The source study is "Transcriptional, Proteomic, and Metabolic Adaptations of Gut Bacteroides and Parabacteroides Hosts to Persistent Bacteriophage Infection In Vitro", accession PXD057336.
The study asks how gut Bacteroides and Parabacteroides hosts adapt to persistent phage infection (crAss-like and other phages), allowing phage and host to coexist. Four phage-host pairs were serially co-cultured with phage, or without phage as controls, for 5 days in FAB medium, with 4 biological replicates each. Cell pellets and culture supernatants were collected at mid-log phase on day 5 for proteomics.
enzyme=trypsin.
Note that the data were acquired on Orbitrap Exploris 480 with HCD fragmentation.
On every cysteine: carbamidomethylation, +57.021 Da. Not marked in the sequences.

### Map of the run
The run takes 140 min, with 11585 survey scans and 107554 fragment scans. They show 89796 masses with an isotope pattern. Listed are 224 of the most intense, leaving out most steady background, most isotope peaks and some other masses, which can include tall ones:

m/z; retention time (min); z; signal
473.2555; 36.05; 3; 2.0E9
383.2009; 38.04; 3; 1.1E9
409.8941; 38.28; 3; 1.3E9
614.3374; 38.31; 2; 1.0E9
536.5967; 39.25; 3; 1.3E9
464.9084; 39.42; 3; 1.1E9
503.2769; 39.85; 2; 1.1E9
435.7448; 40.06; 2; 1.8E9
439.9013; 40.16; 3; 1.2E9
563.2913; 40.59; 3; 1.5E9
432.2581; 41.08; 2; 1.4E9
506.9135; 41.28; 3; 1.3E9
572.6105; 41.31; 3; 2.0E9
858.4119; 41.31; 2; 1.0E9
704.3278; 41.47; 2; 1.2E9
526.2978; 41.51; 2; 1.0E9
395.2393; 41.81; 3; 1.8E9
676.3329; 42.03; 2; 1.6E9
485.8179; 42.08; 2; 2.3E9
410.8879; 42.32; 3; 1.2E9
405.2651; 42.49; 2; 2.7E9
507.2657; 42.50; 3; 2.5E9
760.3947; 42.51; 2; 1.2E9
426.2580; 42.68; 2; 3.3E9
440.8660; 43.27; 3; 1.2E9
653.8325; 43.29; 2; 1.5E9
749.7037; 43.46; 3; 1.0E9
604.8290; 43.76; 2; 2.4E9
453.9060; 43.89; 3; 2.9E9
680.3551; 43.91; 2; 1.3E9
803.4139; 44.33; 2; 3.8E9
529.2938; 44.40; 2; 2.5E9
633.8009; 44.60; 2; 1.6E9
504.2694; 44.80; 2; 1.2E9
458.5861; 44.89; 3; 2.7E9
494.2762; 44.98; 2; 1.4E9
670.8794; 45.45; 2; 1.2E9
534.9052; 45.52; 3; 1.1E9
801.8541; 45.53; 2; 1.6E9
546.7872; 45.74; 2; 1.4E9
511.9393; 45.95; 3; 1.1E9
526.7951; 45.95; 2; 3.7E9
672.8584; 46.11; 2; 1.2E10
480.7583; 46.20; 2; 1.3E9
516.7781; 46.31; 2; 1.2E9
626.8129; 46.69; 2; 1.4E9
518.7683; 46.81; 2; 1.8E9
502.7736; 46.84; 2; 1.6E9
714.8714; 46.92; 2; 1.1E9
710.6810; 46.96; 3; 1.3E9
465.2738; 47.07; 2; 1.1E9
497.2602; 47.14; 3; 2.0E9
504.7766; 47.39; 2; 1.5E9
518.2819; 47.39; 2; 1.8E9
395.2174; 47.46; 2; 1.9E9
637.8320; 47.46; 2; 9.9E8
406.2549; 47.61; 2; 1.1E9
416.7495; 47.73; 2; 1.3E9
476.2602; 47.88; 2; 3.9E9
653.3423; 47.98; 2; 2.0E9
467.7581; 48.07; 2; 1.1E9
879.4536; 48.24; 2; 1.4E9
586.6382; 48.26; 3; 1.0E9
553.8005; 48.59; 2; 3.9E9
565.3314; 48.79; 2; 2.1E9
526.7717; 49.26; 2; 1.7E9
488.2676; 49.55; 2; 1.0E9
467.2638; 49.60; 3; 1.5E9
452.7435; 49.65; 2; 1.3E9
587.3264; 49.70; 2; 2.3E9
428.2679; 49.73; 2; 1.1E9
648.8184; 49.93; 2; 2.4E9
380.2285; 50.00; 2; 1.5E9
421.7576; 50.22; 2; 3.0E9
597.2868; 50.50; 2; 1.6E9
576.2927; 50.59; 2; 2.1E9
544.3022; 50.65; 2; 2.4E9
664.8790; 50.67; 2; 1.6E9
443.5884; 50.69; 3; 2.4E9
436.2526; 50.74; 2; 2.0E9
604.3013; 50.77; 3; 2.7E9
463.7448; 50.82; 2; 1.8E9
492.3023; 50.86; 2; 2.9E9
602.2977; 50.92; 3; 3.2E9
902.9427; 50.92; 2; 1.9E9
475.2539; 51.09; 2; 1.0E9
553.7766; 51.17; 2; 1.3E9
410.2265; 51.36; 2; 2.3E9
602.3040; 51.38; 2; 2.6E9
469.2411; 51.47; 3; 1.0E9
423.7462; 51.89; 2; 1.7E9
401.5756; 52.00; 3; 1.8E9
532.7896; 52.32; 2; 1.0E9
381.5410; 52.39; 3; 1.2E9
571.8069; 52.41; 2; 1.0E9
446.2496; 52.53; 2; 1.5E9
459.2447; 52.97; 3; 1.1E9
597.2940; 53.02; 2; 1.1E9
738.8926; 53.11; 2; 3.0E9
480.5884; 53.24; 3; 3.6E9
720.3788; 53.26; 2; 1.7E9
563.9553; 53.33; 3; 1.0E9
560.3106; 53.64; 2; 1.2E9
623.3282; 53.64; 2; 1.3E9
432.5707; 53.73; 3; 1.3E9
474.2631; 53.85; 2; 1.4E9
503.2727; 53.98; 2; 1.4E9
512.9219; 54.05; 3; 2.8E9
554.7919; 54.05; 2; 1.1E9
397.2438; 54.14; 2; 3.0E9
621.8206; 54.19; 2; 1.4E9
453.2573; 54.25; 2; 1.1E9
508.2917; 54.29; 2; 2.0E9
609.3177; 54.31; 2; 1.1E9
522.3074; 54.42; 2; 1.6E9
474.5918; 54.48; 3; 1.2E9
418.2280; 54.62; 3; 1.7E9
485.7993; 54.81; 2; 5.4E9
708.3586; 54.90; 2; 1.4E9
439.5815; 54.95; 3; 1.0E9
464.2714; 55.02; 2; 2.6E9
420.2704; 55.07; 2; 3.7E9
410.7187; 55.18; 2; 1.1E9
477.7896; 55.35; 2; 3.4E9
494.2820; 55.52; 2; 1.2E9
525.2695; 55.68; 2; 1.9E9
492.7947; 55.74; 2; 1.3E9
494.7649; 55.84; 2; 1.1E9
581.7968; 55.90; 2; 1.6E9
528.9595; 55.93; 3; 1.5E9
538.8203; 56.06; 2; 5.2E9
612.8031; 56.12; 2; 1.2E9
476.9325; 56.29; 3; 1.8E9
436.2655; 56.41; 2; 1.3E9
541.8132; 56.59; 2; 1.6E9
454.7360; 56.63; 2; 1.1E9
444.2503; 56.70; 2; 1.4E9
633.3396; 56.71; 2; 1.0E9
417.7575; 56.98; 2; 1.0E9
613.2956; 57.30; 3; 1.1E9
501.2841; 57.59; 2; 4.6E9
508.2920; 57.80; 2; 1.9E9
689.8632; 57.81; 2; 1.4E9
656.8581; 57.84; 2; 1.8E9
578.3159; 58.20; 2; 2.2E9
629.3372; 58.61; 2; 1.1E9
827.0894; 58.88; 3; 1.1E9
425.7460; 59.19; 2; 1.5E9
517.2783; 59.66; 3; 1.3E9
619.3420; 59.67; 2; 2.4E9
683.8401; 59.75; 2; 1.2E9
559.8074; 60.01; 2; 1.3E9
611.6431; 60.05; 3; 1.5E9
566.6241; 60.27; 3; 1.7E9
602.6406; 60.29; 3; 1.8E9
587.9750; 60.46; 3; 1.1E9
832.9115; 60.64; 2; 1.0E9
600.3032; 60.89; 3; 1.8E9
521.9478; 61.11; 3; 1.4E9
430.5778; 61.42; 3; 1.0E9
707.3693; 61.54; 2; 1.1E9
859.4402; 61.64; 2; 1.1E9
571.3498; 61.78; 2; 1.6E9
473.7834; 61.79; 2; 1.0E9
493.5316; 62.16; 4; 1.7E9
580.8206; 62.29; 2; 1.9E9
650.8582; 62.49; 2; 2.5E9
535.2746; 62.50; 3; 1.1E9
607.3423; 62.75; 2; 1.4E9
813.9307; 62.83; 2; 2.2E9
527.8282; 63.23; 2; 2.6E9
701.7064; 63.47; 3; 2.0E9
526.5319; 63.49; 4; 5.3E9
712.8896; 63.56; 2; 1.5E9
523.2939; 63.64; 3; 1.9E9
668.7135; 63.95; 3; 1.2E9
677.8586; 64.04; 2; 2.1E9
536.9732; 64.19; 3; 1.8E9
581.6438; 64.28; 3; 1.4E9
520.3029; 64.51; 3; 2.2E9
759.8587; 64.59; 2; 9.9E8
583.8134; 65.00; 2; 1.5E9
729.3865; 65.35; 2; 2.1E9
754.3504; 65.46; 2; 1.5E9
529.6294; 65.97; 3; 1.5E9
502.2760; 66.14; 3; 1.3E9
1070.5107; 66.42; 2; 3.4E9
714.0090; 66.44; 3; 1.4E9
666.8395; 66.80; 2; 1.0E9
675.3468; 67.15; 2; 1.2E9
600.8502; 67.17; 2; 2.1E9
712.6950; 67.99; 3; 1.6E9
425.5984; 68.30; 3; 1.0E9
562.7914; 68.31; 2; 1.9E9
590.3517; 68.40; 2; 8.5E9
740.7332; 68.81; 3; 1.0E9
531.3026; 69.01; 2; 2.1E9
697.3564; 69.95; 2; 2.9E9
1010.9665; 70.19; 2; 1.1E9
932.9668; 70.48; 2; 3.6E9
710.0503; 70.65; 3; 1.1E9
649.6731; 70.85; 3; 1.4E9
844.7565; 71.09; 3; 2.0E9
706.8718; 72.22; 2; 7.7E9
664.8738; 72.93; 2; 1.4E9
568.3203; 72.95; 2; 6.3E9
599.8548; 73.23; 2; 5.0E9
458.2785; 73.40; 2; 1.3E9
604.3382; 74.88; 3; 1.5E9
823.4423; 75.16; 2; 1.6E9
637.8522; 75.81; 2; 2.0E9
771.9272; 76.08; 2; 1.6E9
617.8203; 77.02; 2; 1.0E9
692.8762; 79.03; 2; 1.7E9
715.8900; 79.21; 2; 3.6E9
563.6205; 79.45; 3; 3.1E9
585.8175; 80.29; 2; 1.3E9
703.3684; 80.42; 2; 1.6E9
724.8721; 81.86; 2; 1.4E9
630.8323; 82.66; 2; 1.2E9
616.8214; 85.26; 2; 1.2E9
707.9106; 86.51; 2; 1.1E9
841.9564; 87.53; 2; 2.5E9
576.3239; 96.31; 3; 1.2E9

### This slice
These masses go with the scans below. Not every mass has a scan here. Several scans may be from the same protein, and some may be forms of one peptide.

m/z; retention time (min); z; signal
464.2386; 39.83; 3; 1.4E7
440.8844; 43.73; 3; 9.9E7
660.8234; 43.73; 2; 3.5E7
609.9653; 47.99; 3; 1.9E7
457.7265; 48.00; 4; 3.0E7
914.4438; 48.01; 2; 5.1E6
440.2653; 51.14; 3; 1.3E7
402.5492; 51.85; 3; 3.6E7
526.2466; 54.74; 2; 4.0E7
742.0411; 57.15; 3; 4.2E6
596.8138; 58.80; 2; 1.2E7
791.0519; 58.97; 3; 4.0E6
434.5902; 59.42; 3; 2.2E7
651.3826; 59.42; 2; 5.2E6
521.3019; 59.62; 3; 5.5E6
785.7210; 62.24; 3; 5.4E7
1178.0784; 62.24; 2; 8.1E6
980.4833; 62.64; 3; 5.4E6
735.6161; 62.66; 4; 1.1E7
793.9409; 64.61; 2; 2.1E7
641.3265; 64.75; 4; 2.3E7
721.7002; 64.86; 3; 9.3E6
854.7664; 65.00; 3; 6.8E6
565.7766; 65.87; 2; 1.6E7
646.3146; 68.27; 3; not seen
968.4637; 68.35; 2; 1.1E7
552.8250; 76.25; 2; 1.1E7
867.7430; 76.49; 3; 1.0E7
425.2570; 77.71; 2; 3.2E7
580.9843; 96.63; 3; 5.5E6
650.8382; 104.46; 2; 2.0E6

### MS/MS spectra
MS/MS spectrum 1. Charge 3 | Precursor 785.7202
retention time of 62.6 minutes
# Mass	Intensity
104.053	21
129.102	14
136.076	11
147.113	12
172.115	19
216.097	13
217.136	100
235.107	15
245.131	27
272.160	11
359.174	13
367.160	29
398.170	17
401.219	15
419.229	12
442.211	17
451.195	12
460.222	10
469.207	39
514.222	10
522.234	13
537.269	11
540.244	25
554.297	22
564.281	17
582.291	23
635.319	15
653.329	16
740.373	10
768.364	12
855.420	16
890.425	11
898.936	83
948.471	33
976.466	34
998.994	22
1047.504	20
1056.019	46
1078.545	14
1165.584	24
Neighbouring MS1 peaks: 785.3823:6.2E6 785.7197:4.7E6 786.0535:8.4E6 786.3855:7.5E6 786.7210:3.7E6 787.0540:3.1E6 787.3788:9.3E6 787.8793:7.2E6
Peak identities:
  104.05 imm M
  129.10 y1-18
  147.11 y1
  216.10 internal-NT
  217.14 a2
  245.13 b2
  359.17 b3
  442.21 b4-18
  460.22 b4
  537.27 y4
  740.37 y13^2
  855.42 y15^2
  898.94 y16^2
  948.47 y17^2
  998.99 y18^2
  1047.50 y19-17^2
  1056.02 y19^2
  1078.55 y9
  1165.58 y10
Assignment: MINTVSTESNLSGLNKEDFQK
Confidence: 99%

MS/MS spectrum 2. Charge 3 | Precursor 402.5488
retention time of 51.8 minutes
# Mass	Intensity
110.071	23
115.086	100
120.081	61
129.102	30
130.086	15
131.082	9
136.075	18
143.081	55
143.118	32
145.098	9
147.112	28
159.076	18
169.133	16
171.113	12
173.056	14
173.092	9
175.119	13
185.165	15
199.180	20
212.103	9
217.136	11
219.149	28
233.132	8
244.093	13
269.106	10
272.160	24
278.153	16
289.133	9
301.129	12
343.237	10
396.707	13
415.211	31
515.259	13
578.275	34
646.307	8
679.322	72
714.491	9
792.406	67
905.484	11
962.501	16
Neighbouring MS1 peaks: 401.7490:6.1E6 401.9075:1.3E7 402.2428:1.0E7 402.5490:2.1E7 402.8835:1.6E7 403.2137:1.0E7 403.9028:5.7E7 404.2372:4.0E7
Peak identities:
  110.07 imm H
  115.09 a2
  129.10 y1-18
  130.09 y1-17
  131.08 internal-TG-28
  136.08 imm Y
  143.08 b2
  143.12 internal-GL-28
  145.10 internal-AT-28
  147.11 y1
  159.08 internal-TG
  171.11 internal-GL
  173.09 internal-AT
  269.11 internal-HM
  272.16 internal-TGL
  278.15 y2
  301.13 internal-YH
  396.71 y6^2
  415.21 y3
  515.26 internal-LTYH
  578.28 y4
  679.32 y5
  792.41 y6
  905.48 y7
Assignment: AATGLLTYHMK
Confidence: 99%

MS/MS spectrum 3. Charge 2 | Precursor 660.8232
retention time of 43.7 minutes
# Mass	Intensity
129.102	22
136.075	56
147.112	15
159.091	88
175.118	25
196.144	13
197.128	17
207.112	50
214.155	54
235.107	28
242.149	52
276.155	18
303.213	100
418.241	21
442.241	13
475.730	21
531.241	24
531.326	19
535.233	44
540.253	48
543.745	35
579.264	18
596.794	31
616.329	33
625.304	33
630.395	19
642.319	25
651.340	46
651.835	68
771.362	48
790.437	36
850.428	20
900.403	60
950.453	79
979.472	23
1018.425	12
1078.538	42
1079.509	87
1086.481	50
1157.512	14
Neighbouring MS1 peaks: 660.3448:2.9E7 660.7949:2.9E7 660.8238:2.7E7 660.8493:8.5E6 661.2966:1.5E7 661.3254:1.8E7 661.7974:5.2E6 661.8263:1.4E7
Peak identities:
  175.12 y1
  214.16 a3
  242.15 b3
  303.21 y2
  418.24 y3
  475.73 y7^2
  531.24 y8-18^2
  531.33 y4
  540.25 y8^2
  596.79 y9^2
  625.30 y10^2
  630.40 y5
  950.45 y7
  1018.43 b9
  1079.51 y8
Assignment: AGIECCVIDKR
Confidence: 99%
Likely also present: YAWEEAEHASK (2+, m/z 660.79): y1 147.11, b2 235.11, y4 442.24, y6 642.32, y7 771.36, y8 900.40, y9 1086.48

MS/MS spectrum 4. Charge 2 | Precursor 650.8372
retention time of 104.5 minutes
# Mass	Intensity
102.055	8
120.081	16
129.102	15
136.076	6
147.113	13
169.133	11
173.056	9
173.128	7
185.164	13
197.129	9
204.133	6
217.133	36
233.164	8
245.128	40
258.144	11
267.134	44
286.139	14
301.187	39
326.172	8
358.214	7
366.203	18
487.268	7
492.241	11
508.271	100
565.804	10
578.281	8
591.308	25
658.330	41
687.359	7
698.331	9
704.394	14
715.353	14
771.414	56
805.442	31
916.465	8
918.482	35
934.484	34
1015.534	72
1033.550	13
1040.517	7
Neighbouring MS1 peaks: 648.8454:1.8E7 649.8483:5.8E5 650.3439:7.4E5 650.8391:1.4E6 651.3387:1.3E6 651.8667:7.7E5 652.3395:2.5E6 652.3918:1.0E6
Peak identities:
  120.08 imm F
  129.10 y1-18
  147.11 y1
  173.06 b2
  204.13 y2
  217.13 internal-PF-28
  245.13 internal-PF
  258.14 a3
  286.14 b3
  301.19 y3
  358.21 internal-LPF
  487.27 y4
  508.27 y9^2
  658.33 y6
  715.35 internal-PFIGNW
  771.41 y7
  918.48 y8
  1015.53 y9
Assignment: DGLPFIGNWPGK
Confidence: 99%

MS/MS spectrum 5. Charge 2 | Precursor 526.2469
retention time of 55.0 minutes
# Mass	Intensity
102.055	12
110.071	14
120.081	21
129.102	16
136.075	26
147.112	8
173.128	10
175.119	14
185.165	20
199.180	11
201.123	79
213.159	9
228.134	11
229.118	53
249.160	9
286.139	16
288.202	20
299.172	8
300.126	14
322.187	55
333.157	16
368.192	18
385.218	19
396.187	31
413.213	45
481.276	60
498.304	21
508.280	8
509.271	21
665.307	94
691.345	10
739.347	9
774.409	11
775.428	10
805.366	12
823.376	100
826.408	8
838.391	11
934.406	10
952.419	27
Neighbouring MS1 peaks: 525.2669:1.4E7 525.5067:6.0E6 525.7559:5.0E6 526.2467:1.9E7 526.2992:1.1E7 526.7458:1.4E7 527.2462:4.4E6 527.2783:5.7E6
Peak identities:
  102.06 imm E
  120.08 imm F
  175.12 y1
  201.12 a2
  229.12 b2
  286.14 b3
  322.19 y2
  333.16 y5^2
  665.31 y5
  805.37 y7-18
  823.38 y7
  934.41 y8-18
  952.42 y8
Assignment: VEGTPMDFR
Confidence: 99%

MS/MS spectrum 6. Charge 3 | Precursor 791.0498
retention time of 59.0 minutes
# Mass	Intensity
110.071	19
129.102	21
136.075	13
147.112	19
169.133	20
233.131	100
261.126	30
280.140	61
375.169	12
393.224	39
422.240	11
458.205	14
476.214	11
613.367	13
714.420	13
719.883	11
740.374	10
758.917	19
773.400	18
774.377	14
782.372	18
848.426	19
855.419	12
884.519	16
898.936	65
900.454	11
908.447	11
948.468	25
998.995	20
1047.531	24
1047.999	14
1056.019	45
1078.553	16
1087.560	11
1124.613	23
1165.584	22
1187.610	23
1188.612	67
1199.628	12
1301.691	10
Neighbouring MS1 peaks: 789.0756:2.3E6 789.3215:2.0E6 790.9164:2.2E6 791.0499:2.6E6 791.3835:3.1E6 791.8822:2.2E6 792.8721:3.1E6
Relative to scan 1, this peptide measures about 15.99 Da heavier. Recurring here: scan 1's y9, y10, y13^2, y15^2, y16^2, y17^2, y18^2 and y19^2. Shifted by that mass: scan 1's b2 to 261.13, b3 to 375.17, b4 to 476.21.
Peak identities:
  129.10 y1-18
  147.11 y1
  233.13 a2
  261.13 b2
  375.17 b3
  422.24 y3
  458.21 b4-18
  476.21 b4
  740.37 y13^2
  855.42 y15^2
  898.94 y16^2
  908.45 y7
  948.47 y17^2
  999.00 y18^2
  1056.02 y19^2
  1078.55 y9
  1165.58 y10
Assignment: M(ox)INTVSTESNLSGLNKEDFQK
Confidence: 99%

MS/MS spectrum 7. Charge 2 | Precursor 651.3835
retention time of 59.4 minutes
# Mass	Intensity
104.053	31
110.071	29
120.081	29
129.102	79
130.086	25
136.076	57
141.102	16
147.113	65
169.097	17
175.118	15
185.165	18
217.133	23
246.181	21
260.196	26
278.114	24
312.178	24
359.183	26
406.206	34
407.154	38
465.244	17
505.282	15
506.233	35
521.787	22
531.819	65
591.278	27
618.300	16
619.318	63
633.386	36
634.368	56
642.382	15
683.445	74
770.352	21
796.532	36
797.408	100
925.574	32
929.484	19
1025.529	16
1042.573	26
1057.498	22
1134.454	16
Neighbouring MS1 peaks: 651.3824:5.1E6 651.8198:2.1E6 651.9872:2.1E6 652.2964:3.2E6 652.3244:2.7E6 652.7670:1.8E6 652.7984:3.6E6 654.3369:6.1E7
Peak identities:
  110.07 imm H
  129.10 y1-18
  130.09 y1-17
  147.11 y1
  260.20 y2
  359.18 b3-18
  465.24 b8^2
  506.23 b4
  521.79 b9^2
  531.82 y9^2
  619.32 b5
  642.38 precursor-18^2
  683.45 y6
  796.53 y7
  925.57 y8
  929.48 b8
  1025.53 b9-17
  1042.57 b9
Assignment: (pyro)-QKHELPVNLLK
Confidence: 99%

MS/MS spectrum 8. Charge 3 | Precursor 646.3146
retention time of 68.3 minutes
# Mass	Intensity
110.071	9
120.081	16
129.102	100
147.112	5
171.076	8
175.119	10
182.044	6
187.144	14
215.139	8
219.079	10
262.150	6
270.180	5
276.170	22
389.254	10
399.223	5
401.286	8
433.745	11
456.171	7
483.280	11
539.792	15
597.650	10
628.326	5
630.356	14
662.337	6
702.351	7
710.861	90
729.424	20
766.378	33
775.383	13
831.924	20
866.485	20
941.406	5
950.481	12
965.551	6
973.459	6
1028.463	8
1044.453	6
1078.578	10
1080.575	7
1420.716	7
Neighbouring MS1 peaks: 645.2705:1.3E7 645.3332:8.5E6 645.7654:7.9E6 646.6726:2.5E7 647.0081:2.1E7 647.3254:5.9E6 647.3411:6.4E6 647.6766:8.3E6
Peak identities:
  175.12 y1
  941.41 y8
Assignment: VPGNALVNETSAQMDAYR at M+1
Confidence: 55%
Other contenders: EYDYM(ox)RGLGRGISTFR (prob. 10%); something else (prob. 35%)
The evidence is split between these peptides.

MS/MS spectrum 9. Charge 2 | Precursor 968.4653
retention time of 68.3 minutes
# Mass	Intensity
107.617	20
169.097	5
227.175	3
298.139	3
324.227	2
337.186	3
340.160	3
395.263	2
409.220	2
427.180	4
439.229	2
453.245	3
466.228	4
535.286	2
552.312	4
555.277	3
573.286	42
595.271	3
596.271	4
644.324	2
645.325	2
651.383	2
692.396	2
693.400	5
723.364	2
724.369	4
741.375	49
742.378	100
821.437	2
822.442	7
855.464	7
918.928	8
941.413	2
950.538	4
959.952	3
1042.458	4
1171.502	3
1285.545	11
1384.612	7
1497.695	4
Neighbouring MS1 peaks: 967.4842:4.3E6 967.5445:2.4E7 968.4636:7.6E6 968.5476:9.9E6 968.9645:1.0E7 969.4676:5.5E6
Peak identities:
  409.22 y3
  439.23 b5
  535.29 b6-17
  552.31 b6
  651.38 b7
  918.93 y17^2
  941.41 y8
  959.95 precursor-17^2
  1042.46 y9
  1171.50 y10
  1285.55 y11
  1384.61 y12
  1497.70 y13
Assignment: VPGNALVNETSAQMDAYR
Confidence: 90%

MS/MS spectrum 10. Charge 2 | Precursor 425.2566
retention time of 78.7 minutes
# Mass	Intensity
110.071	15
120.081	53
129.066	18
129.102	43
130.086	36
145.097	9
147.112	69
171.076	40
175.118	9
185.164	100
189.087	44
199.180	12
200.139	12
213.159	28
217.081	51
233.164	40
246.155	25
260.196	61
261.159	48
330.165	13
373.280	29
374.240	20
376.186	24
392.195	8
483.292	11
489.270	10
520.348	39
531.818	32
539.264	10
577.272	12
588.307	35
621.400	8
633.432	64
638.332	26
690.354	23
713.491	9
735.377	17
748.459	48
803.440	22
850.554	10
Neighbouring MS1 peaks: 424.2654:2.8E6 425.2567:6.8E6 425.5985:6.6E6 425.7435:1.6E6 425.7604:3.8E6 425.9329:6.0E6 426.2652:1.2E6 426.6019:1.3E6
Peak identities:
  120.08 imm F
  129.10 y1-18
  130.09 y1-17
  147.11 y1
  189.09 a2
  217.08 b2
  233.16 internal-LF-28
  260.20 y2
  261.16 internal-LF
  330.17 b3
  373.28 y3
  374.24 internal-LFI
  376.19 internal-DLF
  489.27 internal-DLFI
  520.35 y4
  633.43 y5
  748.46 y6
Assignment: TDLFILK
Confidence: 99%

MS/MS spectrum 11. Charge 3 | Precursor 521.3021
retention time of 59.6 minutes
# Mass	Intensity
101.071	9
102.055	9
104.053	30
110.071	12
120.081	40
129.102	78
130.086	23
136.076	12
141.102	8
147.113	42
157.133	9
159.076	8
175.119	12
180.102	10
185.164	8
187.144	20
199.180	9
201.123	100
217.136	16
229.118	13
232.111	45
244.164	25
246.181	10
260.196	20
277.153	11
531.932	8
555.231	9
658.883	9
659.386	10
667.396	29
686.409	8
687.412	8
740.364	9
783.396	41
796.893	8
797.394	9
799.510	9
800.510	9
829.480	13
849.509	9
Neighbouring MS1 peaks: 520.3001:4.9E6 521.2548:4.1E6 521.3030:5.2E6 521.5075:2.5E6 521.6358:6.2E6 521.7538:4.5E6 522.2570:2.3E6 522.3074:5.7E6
Peak identities:
  120.08 imm F
  129.10 y1-18
  130.09 y1-17
  147.11 y1
  187.14 y3^2
  201.12 a2
  229.12 b2
  260.20 y2
  658.88 y11-17^2
  659.39 y11-17^2+i
  667.40 y11^2
  849.51 y7
Assignment: DINNKKTDLFILK
Confidence: 90%

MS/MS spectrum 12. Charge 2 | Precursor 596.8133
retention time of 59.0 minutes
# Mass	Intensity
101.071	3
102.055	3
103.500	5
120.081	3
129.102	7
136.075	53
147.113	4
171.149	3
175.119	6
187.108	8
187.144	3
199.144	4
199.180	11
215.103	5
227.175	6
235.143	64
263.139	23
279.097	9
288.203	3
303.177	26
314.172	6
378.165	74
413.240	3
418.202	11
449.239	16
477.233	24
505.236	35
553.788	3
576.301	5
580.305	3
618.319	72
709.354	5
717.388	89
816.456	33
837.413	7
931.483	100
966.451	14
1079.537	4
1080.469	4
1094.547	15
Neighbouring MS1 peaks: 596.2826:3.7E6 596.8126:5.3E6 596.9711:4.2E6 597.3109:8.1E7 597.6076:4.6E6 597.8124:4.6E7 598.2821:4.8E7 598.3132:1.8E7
Peak identities:
  101.07 imm Q
  102.06 imm E
  136.08 imm Y
  175.12 y1
  199.18 a2
  227.18 b2
  288.20 y2
  580.31 y4
  709.35 y5
  837.41 y6
  966.45 y7
  1079.54 y8
Assignment: LLEQEYEIR
Confidence: 90%
Likely also present: VYDVVISDGAR (2+, m/z 597.31): b2 263.14, y3 303.18, b3 378.17, y4 418.20, b4 477.23, y5 505.24, b5 576.30, y6 618.32, y7 717.39, y8 816.46, y9 931.48, y10 1094.55

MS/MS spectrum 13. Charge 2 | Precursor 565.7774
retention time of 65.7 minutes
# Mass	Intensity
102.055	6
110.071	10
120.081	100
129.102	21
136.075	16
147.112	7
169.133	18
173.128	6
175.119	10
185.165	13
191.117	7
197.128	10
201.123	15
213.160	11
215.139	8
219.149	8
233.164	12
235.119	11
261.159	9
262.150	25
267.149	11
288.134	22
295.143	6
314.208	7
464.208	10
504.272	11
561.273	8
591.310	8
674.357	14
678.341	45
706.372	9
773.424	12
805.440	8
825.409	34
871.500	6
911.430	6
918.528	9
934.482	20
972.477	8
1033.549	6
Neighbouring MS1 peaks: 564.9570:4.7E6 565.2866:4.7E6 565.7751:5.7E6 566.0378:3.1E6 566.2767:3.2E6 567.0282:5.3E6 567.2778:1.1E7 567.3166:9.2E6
Peak identities:
  120.08 imm F
  175.12 y1
  197.13 internal-LT-18
  215.14 internal-LT
  233.16 internal-FL-28
  261.16 internal-FL
  262.15 y2
  267.15 internal-FF-28
  288.13 b3-18
  295.14 internal-FF
  464.21 y4
  678.34 y6
  825.41 y7
  972.48 y8
Assignment: GTFFLTSDSR
Confidence: 99%

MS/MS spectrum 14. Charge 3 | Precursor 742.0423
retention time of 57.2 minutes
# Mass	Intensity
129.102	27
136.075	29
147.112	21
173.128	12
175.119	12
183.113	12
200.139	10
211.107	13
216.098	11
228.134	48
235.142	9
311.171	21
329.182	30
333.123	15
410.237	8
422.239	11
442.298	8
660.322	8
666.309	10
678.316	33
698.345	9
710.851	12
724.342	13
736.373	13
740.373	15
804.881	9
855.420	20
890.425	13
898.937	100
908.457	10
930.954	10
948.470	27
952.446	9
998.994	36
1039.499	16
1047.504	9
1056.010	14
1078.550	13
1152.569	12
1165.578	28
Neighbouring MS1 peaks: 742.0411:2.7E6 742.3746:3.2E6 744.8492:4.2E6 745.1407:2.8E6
Against scan 1, this peptide measures about 131.03 Da lighter. The peaks in common include scan 1's y9, y10, y13^2, y15^2, y16^2, y17^2, y18^2 and y19^2. Moved by the same mass: scan 1's b3 to 228.13 (b2 here), b4 to 329.18 (b3 here).
Peak identities:
  129.10 y1-18
  147.11 y1
  200.14 a2
  211.11 b2-17
  216.10 internal-NT
  228.13 b2
  311.17 b3-18
  329.18 b3
  410.24 b4-18
  422.24 y3
  666.31 y5
  740.37 y13^2
  855.42 y15^2
  898.94 y16^2
  948.47 y17^2
  998.99 y18^2
  1039.50 b19^2
  1047.50 y19-17^2
  1056.01 y19^2
  1078.55 y9
  1165.58 y10
Assignment: INTVSTESNLSGLNKEDFQK
Confidence: 99%

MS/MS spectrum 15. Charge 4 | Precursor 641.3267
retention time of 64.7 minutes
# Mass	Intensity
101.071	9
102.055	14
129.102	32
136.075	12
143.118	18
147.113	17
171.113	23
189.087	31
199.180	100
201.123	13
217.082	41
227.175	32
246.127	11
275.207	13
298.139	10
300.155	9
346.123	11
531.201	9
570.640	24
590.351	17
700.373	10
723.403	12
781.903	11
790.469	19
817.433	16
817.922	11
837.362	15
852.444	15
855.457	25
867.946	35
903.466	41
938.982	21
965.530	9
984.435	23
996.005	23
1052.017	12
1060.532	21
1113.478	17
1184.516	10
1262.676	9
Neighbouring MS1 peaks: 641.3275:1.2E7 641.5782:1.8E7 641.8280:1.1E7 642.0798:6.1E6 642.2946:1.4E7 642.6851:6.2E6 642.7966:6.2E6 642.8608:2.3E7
Peak identities:
  101.07 imm Q
  102.06 imm E
  129.10 y1-18
  136.08 imm Y
  147.11 y1
  189.09 internal-SE-28
  199.18 a2
  201.12 internal-IS
  217.08 internal-SE
  227.18 b2
  275.21 y2
  346.12 internal-SEE
  590.35 y5
  700.37 y12^2
  781.90 y13^2
  790.47 y7
  867.95 y15^2
  903.47 y16^2
  938.98 y17^2
  996.01 y18^2
  1052.02 y19-17^2
  1060.53 y19^2
  1262.68 y11
Assignment: IISEENAATAYHACLQSISDIKK
Confidence: 99%
Likely also present: VAEFDDALM(ox)EK (2+, m/z 642.29): b2 171.11, b3 300.16, y7 837.36, y8 984.44, y9 1113.48, y10 1184.52

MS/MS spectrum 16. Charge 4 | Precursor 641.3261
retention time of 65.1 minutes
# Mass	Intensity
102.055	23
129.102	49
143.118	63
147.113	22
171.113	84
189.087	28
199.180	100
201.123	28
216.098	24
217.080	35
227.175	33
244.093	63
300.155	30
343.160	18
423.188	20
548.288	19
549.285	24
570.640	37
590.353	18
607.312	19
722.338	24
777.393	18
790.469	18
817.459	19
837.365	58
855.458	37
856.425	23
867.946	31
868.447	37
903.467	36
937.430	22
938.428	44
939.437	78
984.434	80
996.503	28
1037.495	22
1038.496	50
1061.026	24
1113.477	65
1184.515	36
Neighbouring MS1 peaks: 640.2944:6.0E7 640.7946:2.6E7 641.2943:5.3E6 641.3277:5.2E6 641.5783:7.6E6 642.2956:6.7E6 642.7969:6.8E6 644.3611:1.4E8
The same precursor as scan 15 and at about the same time. Shared peaks include that scan's b2, y1, y5, y7, y15^2 and y16^2.
Peak identities:
  102.06 imm E
  129.10 y1-18
  147.11 y1
  199.18 a2
  227.18 b2
  590.35 y5
  790.47 y7
  867.95 y15^2
  868.45 y15^2+i
  903.47 y16^2
Assignment: IISEENAATAYHACLQSISDIKK
Confidence: 90%
Likely also present: VAEFDDALM(ox)EK (2+, m/z 642.29): b2 171.11, b3 300.16, y3 423.19, y5 607.31, y6 722.34, y7 837.37, y8 984.43, y9 1113.48, y10 1184.52

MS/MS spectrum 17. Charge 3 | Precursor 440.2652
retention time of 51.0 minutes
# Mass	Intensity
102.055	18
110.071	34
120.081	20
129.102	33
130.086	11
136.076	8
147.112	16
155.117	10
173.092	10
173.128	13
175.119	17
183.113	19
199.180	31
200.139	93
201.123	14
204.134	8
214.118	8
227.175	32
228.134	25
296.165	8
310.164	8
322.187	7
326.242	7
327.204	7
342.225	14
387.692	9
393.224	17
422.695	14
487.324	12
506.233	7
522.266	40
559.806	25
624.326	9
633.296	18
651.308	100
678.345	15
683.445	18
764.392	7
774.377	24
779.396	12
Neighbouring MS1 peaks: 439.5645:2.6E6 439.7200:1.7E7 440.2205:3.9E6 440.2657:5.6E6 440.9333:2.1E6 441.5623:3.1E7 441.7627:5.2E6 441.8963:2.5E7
Peak identities:
  102.06 imm E
  110.07 imm H
  120.08 b2-18^2
  129.10 y1-18
  130.09 y1-17
  147.11 y1
  310.16 b5-17^2
  342.23 y6^2
  487.32 y4
  506.23 b4-17
  683.45 y6
Assignment: QKHELPVNLLK
Confidence: 90%
Likely also present: NLEEAFR (2+, m/z 439.72): y1 175.12, b2 228.13, y2 322.19, y3 393.22, y4 522.27, y5 651.31, y6 764.39

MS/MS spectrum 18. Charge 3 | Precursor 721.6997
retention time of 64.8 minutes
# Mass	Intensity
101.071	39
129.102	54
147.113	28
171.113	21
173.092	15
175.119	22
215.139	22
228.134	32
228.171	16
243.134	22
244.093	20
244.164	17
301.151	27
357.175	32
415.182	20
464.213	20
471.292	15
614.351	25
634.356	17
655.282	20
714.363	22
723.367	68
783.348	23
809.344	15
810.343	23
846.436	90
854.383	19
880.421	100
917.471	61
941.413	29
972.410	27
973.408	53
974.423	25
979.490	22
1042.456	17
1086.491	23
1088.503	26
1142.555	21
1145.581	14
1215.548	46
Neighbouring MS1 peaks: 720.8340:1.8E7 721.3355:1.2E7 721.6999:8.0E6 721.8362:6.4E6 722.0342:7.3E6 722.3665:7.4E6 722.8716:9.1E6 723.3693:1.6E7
Peak identities:
  101.07 imm Q
  175.12 y1
  228.17 b2
  655.28 y5
  783.35 y6
  854.38 y7
  941.41 y8
  1042.46 y9
Assignment: VKVPGNALVNETSAQMDAYR
Confidence: 90%

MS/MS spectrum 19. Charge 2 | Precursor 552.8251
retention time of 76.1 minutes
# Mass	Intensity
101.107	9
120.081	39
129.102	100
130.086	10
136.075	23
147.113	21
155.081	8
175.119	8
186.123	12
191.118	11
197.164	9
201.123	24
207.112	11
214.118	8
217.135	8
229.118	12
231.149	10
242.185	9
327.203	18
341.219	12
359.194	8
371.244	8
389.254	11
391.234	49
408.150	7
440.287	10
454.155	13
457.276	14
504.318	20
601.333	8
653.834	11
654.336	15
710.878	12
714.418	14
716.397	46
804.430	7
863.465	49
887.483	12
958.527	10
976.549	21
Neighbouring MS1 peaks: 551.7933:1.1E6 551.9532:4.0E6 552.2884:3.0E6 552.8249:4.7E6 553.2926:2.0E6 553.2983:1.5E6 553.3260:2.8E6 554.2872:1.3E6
Peak identities:
  101.11 a1
  120.08 imm F
  129.10 y1-18
  130.09 y1-17
  147.11 y1
  201.12 internal-DI-28
  229.12 internal-DI
  242.19 b2
  371.24 b3-18
  389.25 b3
  391.23 y3
  504.32 y4
  601.33 b5
  714.42 b6
  716.40 y6
  863.47 y7
  976.55 y8
Assignment: KLFPDIPFK
Confidence: 99%

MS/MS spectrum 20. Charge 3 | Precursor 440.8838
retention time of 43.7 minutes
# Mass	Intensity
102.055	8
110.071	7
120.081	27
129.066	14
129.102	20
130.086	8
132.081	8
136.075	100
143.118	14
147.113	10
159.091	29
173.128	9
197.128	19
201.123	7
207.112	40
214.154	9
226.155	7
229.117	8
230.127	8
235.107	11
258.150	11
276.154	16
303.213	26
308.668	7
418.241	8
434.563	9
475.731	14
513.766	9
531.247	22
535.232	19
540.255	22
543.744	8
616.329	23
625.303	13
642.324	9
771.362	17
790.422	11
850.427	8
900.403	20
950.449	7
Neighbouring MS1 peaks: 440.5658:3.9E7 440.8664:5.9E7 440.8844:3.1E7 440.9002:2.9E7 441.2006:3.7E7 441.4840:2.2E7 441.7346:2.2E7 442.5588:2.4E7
Same neutral mass as scan 3, at another charge and at about the same time. The peaks in common include that scan's y2, y3, y7, y7^2, y8^2 and y10^2.
Peak identities:
  102.06 imm E
  129.07 b2
  214.15 a3
  303.21 y2
  418.24 y3
  475.73 y7^2
  531.25 y8-18^2
  540.26 y8^2
  625.30 y10^2
  790.42 y6
  950.45 y7
Assignment: AGIECCVIDKR
Confidence: 99%

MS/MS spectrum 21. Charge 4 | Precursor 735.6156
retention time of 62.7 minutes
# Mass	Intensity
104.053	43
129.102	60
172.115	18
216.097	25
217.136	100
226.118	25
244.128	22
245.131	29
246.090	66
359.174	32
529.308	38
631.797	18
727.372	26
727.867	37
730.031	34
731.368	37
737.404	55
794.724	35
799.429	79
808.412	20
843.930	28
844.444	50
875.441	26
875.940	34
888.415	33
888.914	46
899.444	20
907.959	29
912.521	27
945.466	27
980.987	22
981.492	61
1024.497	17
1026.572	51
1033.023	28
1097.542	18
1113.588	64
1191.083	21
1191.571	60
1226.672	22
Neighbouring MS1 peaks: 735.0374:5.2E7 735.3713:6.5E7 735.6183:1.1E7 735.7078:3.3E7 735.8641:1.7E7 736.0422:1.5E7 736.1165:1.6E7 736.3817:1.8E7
Relative to scan 1, this peptide measures about 584.29 Da heavier. Shared peaks include scan 1's b2 and b3. Moved by the same mass, divided by the ion's charge: scan 1's y16^2 to 1191.08 (y21^2 here).
Peak identities:
  104.05 imm M
  129.10 y1-18
  217.14 a2
  244.13 y2-17
  245.13 b2
  359.17 b3
  731.37 precursor-17^4
  875.44 y15^2
  875.94 y15^2+i
  1191.08 y21^2
Assignment: MINTVSTESNLSGLNKEDFQKDINNK
Confidence: 60%
Other contenders: something else (prob. 40%)

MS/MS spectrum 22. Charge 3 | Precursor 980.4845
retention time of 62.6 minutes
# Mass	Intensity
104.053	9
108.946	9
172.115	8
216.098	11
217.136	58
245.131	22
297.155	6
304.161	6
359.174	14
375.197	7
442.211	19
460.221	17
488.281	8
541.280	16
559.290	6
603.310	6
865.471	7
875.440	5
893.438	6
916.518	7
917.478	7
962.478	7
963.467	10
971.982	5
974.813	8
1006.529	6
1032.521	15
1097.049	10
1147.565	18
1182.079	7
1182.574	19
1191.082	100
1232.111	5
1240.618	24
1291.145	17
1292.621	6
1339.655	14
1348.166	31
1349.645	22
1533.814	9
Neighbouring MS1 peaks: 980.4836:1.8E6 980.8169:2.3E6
Relative to scan 1, the neutral mass is about 584.29 Da heavier. Recurring here: scan 1's b2, b3 and b4. Shifted by that mass, divided by the ion's charge: that scan's y13^2 to 1032.52 (y18^2 here), y15^2 to 1147.57 (y20^2 here), y16^2 to 1191.08 (y21^2 here), y17^2 to 1240.62 (y22^2 here), y18^2 to 1291.15 (y23^2 here).
Peak identities:
  104.05 imm M
  216.10 internal-NT
  217.14 a2
  245.13 b2
  359.17 b3
  375.20 y3
  442.21 b4-18
  460.22 b4
  488.28 y4
  541.28 b5-18
  559.29 b5
  603.31 y5
  875.44 y15^2
  974.81 precursor-17^3
  1006.53 y8
  1032.52 y18^2
  1097.05 y19^2
  1147.57 y20^2
  1182.08 y21-18^2
  1182.57 y21-17^2
  1191.08 y21^2
  1232.11 y22-17^2
  1240.62 y22^2
  1291.15 y23^2
  1339.66 y24-17^2
  1348.17 y24^2
Assignment: MINTVSTESNLSGLNKEDFQKDINNK
Confidence: 90%

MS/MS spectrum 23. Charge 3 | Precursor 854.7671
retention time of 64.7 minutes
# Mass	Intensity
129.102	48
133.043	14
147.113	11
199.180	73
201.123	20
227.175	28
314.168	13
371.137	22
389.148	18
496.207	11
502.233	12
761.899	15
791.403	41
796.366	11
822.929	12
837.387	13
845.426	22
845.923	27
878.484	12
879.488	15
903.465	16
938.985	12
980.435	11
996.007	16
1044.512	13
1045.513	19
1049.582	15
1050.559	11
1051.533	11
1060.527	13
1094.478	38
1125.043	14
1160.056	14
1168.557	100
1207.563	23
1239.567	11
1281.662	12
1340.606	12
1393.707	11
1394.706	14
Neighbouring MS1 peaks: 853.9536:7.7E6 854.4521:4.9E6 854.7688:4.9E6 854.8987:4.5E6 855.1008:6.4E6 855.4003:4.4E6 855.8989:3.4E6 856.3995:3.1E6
The same neutral mass as scan 15, in a different charge state and at about the same time. Shared peaks include that scan's b2, y1, y16^2, y17^2, y18^2 and y19^2.
Peak identities:
  129.10 y1-18
  133.04 imm C(cam)
  147.11 y1
  199.18 a2
  227.18 b2
  903.47 y16^2
  938.99 y17^2
  996.01 y18^2
  1051.53 y19-18^2
  1060.53 y19^2
  1125.04 y20^2
  1160.06 y21-17^2
  1168.56 y21^2
Assignment: IISEENAATAYHACLQSISDIKK
Confidence: 90%
Likely also present: EVCLLNQENIM(ox)DSK (2+, m/z 854.90): b3 389.15, y4 496.21, b4 502.23, y8 980.44, y9 1094.48, y10 1207.56

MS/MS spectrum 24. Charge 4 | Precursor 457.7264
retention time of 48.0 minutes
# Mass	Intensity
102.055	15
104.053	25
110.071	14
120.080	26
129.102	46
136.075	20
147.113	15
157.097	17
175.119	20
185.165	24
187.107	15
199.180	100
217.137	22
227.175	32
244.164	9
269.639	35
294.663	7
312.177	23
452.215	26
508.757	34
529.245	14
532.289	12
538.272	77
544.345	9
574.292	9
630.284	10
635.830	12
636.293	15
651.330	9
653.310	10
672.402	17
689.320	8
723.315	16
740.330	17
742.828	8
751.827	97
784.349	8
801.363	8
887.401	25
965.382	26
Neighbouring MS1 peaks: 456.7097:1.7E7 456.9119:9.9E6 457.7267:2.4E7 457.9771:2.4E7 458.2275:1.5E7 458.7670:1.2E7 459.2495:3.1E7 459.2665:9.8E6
Peak identities:
  102.06 imm E
  110.07 imm H
  120.08 imm F
  129.10 internal-VG-28
  157.10 internal-VG
  175.12 y1
  199.18 a2
  227.18 b2
  269.64 y4^2
  312.18 y2
  538.27 y4
  630.28 y10^2
  723.32 y12^2
  740.33 y6
  742.83 y13-18^2
  751.83 y13^2
  801.36 y14^2
  887.40 y7
Assignment: IIVGGEDEKFSDPEHR
Confidence: 99%

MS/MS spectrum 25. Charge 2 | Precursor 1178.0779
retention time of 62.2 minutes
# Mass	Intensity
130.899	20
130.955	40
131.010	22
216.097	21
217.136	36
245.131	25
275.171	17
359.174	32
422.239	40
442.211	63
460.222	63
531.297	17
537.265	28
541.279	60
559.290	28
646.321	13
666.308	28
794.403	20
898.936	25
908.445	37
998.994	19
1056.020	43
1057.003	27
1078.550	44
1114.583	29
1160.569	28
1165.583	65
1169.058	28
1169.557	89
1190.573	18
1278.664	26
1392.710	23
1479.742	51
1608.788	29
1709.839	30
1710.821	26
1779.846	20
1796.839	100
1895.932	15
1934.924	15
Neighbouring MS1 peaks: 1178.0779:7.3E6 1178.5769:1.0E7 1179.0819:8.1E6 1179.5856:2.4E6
Same neutral mass as scan 1, at another charge and at about the same time. The peaks in common include that scan's b3, b4, y4, y9, y10, y16^2, y18^2 and y19^2.
Peak identities:
  216.10 internal-NT
  217.14 a2
  245.13 b2
  275.17 y2
  359.17 b3
  422.24 y3
  442.21 b4-18
  460.22 b4
  531.30 a5
  537.27 y4
  541.28 b5-18
  559.29 b5
  646.32 b6
  666.31 y5
  794.40 y6
  898.94 y16^2
  908.45 y7
  998.99 y18^2
  1056.02 y19^2
  1078.55 y9
  1165.58 y10
  1169.56 precursor-17^2
  1190.57 b11
  1278.66 y11
  1392.71 y12
  1479.74 y13
  1608.79 y14
  1709.84 y15
  1779.85 y16-17
  1895.93 y17
Assignment: MINTVSTESNLSGLNKEDFQK
Confidence: 99%

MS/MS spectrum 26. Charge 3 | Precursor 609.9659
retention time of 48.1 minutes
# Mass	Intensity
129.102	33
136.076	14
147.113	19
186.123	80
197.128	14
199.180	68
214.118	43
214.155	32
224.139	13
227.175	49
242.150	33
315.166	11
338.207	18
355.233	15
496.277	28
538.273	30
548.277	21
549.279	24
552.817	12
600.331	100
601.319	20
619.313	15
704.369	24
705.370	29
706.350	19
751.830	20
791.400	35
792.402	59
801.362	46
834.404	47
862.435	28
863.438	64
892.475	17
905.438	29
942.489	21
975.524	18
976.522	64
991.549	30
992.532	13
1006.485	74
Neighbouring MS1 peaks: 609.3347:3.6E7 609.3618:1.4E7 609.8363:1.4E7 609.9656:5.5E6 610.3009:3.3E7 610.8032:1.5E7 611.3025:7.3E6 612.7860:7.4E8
The same neutral mass as scan 24, at another charge and at about the same time. The peaks in common include that scan's b2, y4, y13^2 and y14^2.
Peak identities:
  199.18 a2
  227.18 b2
  538.27 y4
  751.83 y13^2
  801.36 y14^2
Assignment: IIVGGEDEKFSDPEHR
Confidence: 60%
Other contenders: something else (prob. 40%)
Likely also present: QLLASGVGQTSR (2+, m/z 608.83): b2 242.15, b3 355.23, y5 548.28, y7 704.37, y8 791.40, y9 862.44, y10 975.52

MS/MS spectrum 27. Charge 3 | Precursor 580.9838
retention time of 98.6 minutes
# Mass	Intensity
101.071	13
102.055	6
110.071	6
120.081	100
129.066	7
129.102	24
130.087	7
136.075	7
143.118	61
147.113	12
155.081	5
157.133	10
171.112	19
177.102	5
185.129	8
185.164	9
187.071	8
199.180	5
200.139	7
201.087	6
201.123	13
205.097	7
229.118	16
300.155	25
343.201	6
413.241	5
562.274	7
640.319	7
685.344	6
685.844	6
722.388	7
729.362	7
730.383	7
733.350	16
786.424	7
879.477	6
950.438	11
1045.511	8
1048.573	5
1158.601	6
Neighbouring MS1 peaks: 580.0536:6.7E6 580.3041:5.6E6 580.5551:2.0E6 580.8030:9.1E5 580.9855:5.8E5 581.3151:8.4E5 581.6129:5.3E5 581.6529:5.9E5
Peak identities: -
Assignment: not identified

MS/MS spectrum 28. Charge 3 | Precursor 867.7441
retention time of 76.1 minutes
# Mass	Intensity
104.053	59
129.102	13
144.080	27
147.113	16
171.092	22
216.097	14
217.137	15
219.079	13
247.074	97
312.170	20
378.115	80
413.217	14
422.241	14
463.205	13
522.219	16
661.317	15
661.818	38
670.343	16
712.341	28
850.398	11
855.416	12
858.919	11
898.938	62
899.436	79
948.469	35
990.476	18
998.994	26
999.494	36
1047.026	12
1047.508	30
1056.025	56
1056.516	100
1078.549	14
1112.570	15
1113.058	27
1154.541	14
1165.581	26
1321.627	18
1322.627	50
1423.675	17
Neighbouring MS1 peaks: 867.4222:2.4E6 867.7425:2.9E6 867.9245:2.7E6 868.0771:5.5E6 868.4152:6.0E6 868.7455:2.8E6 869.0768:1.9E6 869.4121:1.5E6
Relative to scan 25, the neutral mass is about 246.07 Da heavier. Shared peaks include that scan's y3, y9, y10, y16^2, y18^2 and y19^2.
Peak identities:
  104.05 imm M
  129.10 y1-18
  147.11 y1
  216.10 internal-NT
  219.08 a2
  247.07 b2
  378.12 b3
  422.24 y3
  855.42 y15^2
  898.94 y16^2
  899.44 y16^2+i
  948.47 y17^2
  990.48 y18-17^2
  998.99 y18^2
  999.49 y18^2+i
  1047.51 y19-17^2
  1056.03 y19^2
  1078.55 y9
  1112.57 y20^2
  1165.58 y10
Assignment: MDMINTVSTESNLSGLNKEDFQK
Confidence: 99%

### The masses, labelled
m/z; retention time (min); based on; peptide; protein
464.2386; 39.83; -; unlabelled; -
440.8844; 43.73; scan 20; AGIECCVIDKR; FAD-binding oxidoreductase (A0AB37MBY0)
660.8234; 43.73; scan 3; AGIECCVIDKR; FAD-binding oxidoreductase (A0AB37MBY0)
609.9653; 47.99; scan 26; IIVGGEDEKFSDPEHR (uncertain); FAD-binding oxidoreductase (A0AB37MBY0), if the peptide is right
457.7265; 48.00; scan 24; IIVGGEDEKFSDPEHR; FAD-binding oxidoreductase (A0AB37MBY0)
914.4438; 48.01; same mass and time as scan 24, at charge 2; IIVGGEDEKFSDPEHR; FAD-binding oxidoreductase (A0AB37MBY0)
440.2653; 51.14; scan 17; QKHELPVNLLK; FAD-binding oxidoreductase (A0AB37MBY0)
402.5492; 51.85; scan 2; AATGLLTYHMK; FAD-binding oxidoreductase (A0AB37MBY0)
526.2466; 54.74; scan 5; VEGTPMDFR; Aldose 1-epimerase (A0A139LS41)
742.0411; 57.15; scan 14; INTVSTESNLSGLNKEDFQK; Aldose 1-epimerase (A0A139LS41)
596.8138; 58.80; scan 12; LLEQEYEIR; FAD-binding oxidoreductase (A0AB37MBY0)
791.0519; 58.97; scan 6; M(ox)INTVSTESNLSGLNKEDFQK; Aldose 1-epimerase (A0A139LS41)
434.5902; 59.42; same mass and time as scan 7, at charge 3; (pyro)-QKHELPVNLLK; FAD-binding oxidoreductase (A0AB37MBY0)
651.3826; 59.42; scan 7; (pyro)-QKHELPVNLLK; FAD-binding oxidoreductase (A0AB37MBY0)
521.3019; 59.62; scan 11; DINNKKTDLFILK; Aldose 1-epimerase (A0A139LS41)
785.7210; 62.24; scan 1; MINTVSTESNLSGLNKEDFQK; Aldose 1-epimerase (A0A139LS41)
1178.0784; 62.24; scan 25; MINTVSTESNLSGLNKEDFQK; Aldose 1-epimerase (A0A139LS41)
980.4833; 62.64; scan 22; MINTVSTESNLSGLNKEDFQKDINNK; Aldose 1-epimerase (A0A139LS41)
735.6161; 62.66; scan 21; MINTVSTESNLSGLNKEDFQKDINNK (uncertain); Aldose 1-epimerase (A0A139LS41), if the peptide is right
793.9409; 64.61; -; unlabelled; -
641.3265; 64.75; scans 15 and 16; IISEENAATAYHACLQSISDIKK; FAD-binding oxidoreductase (A0AB37MBY0)
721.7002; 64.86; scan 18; VKVPGNALVNETSAQMDAYR; FAD-binding oxidoreductase (A0AB37MBY0)
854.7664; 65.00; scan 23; IISEENAATAYHACLQSISDIKK; FAD-binding oxidoreductase (A0AB37MBY0)
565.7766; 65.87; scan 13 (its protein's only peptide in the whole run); GTFFLTSDSR; Lipoprotein (A0A412Y590) (rests on one peptide)
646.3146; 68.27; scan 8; VPGNALVNETSAQMDAYR at M+1 (uncertain); FAD-binding oxidoreductase (A0AB37MBY0), if the peptide is right
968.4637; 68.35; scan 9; VPGNALVNETSAQMDAYR; FAD-binding oxidoreductase (A0AB37MBY0)
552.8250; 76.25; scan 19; KLFPDIPFK; FAD-binding oxidoreductase (A0AB37MBY0)
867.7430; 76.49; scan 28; MDMINTVSTESNLSGLNKEDFQK; Aldose 1-epimerase (A0A139LS41)
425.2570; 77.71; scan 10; TDLFILK; Aldose 1-epimerase (A0A139LS41)
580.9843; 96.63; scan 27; unlabelled; -
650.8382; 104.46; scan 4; DGLPFIGNWPGK; FAD-binding oxidoreductase (A0AB37MBY0)

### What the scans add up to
- Scans 1, 5, 6, 10, 11, 14, 22, 25 and 28: 7 peptides of Aldose 1-epimerase (HMPREF2531_00769, A0A139LS41, Bacteroides intestinalis). These scans cover residues 1-36 and 235-243 of its 367 residues. Scan 21 may belong here too.
- Scans 2, 3, 4, 7, 9, 12, 15, 16, 17, 18, 19, 20, 23 and 24: 10 peptides of FAD-binding oxidoreductase (DWZ32_14510, A0AB37MBY0, Bacteroides intestinalis). These scans cover residues 50-60, 88-110, 138-157, 167-197, 294-309, 326-334 and 348-359 of its 407 residues. Scans 8 and 26 may belong here too.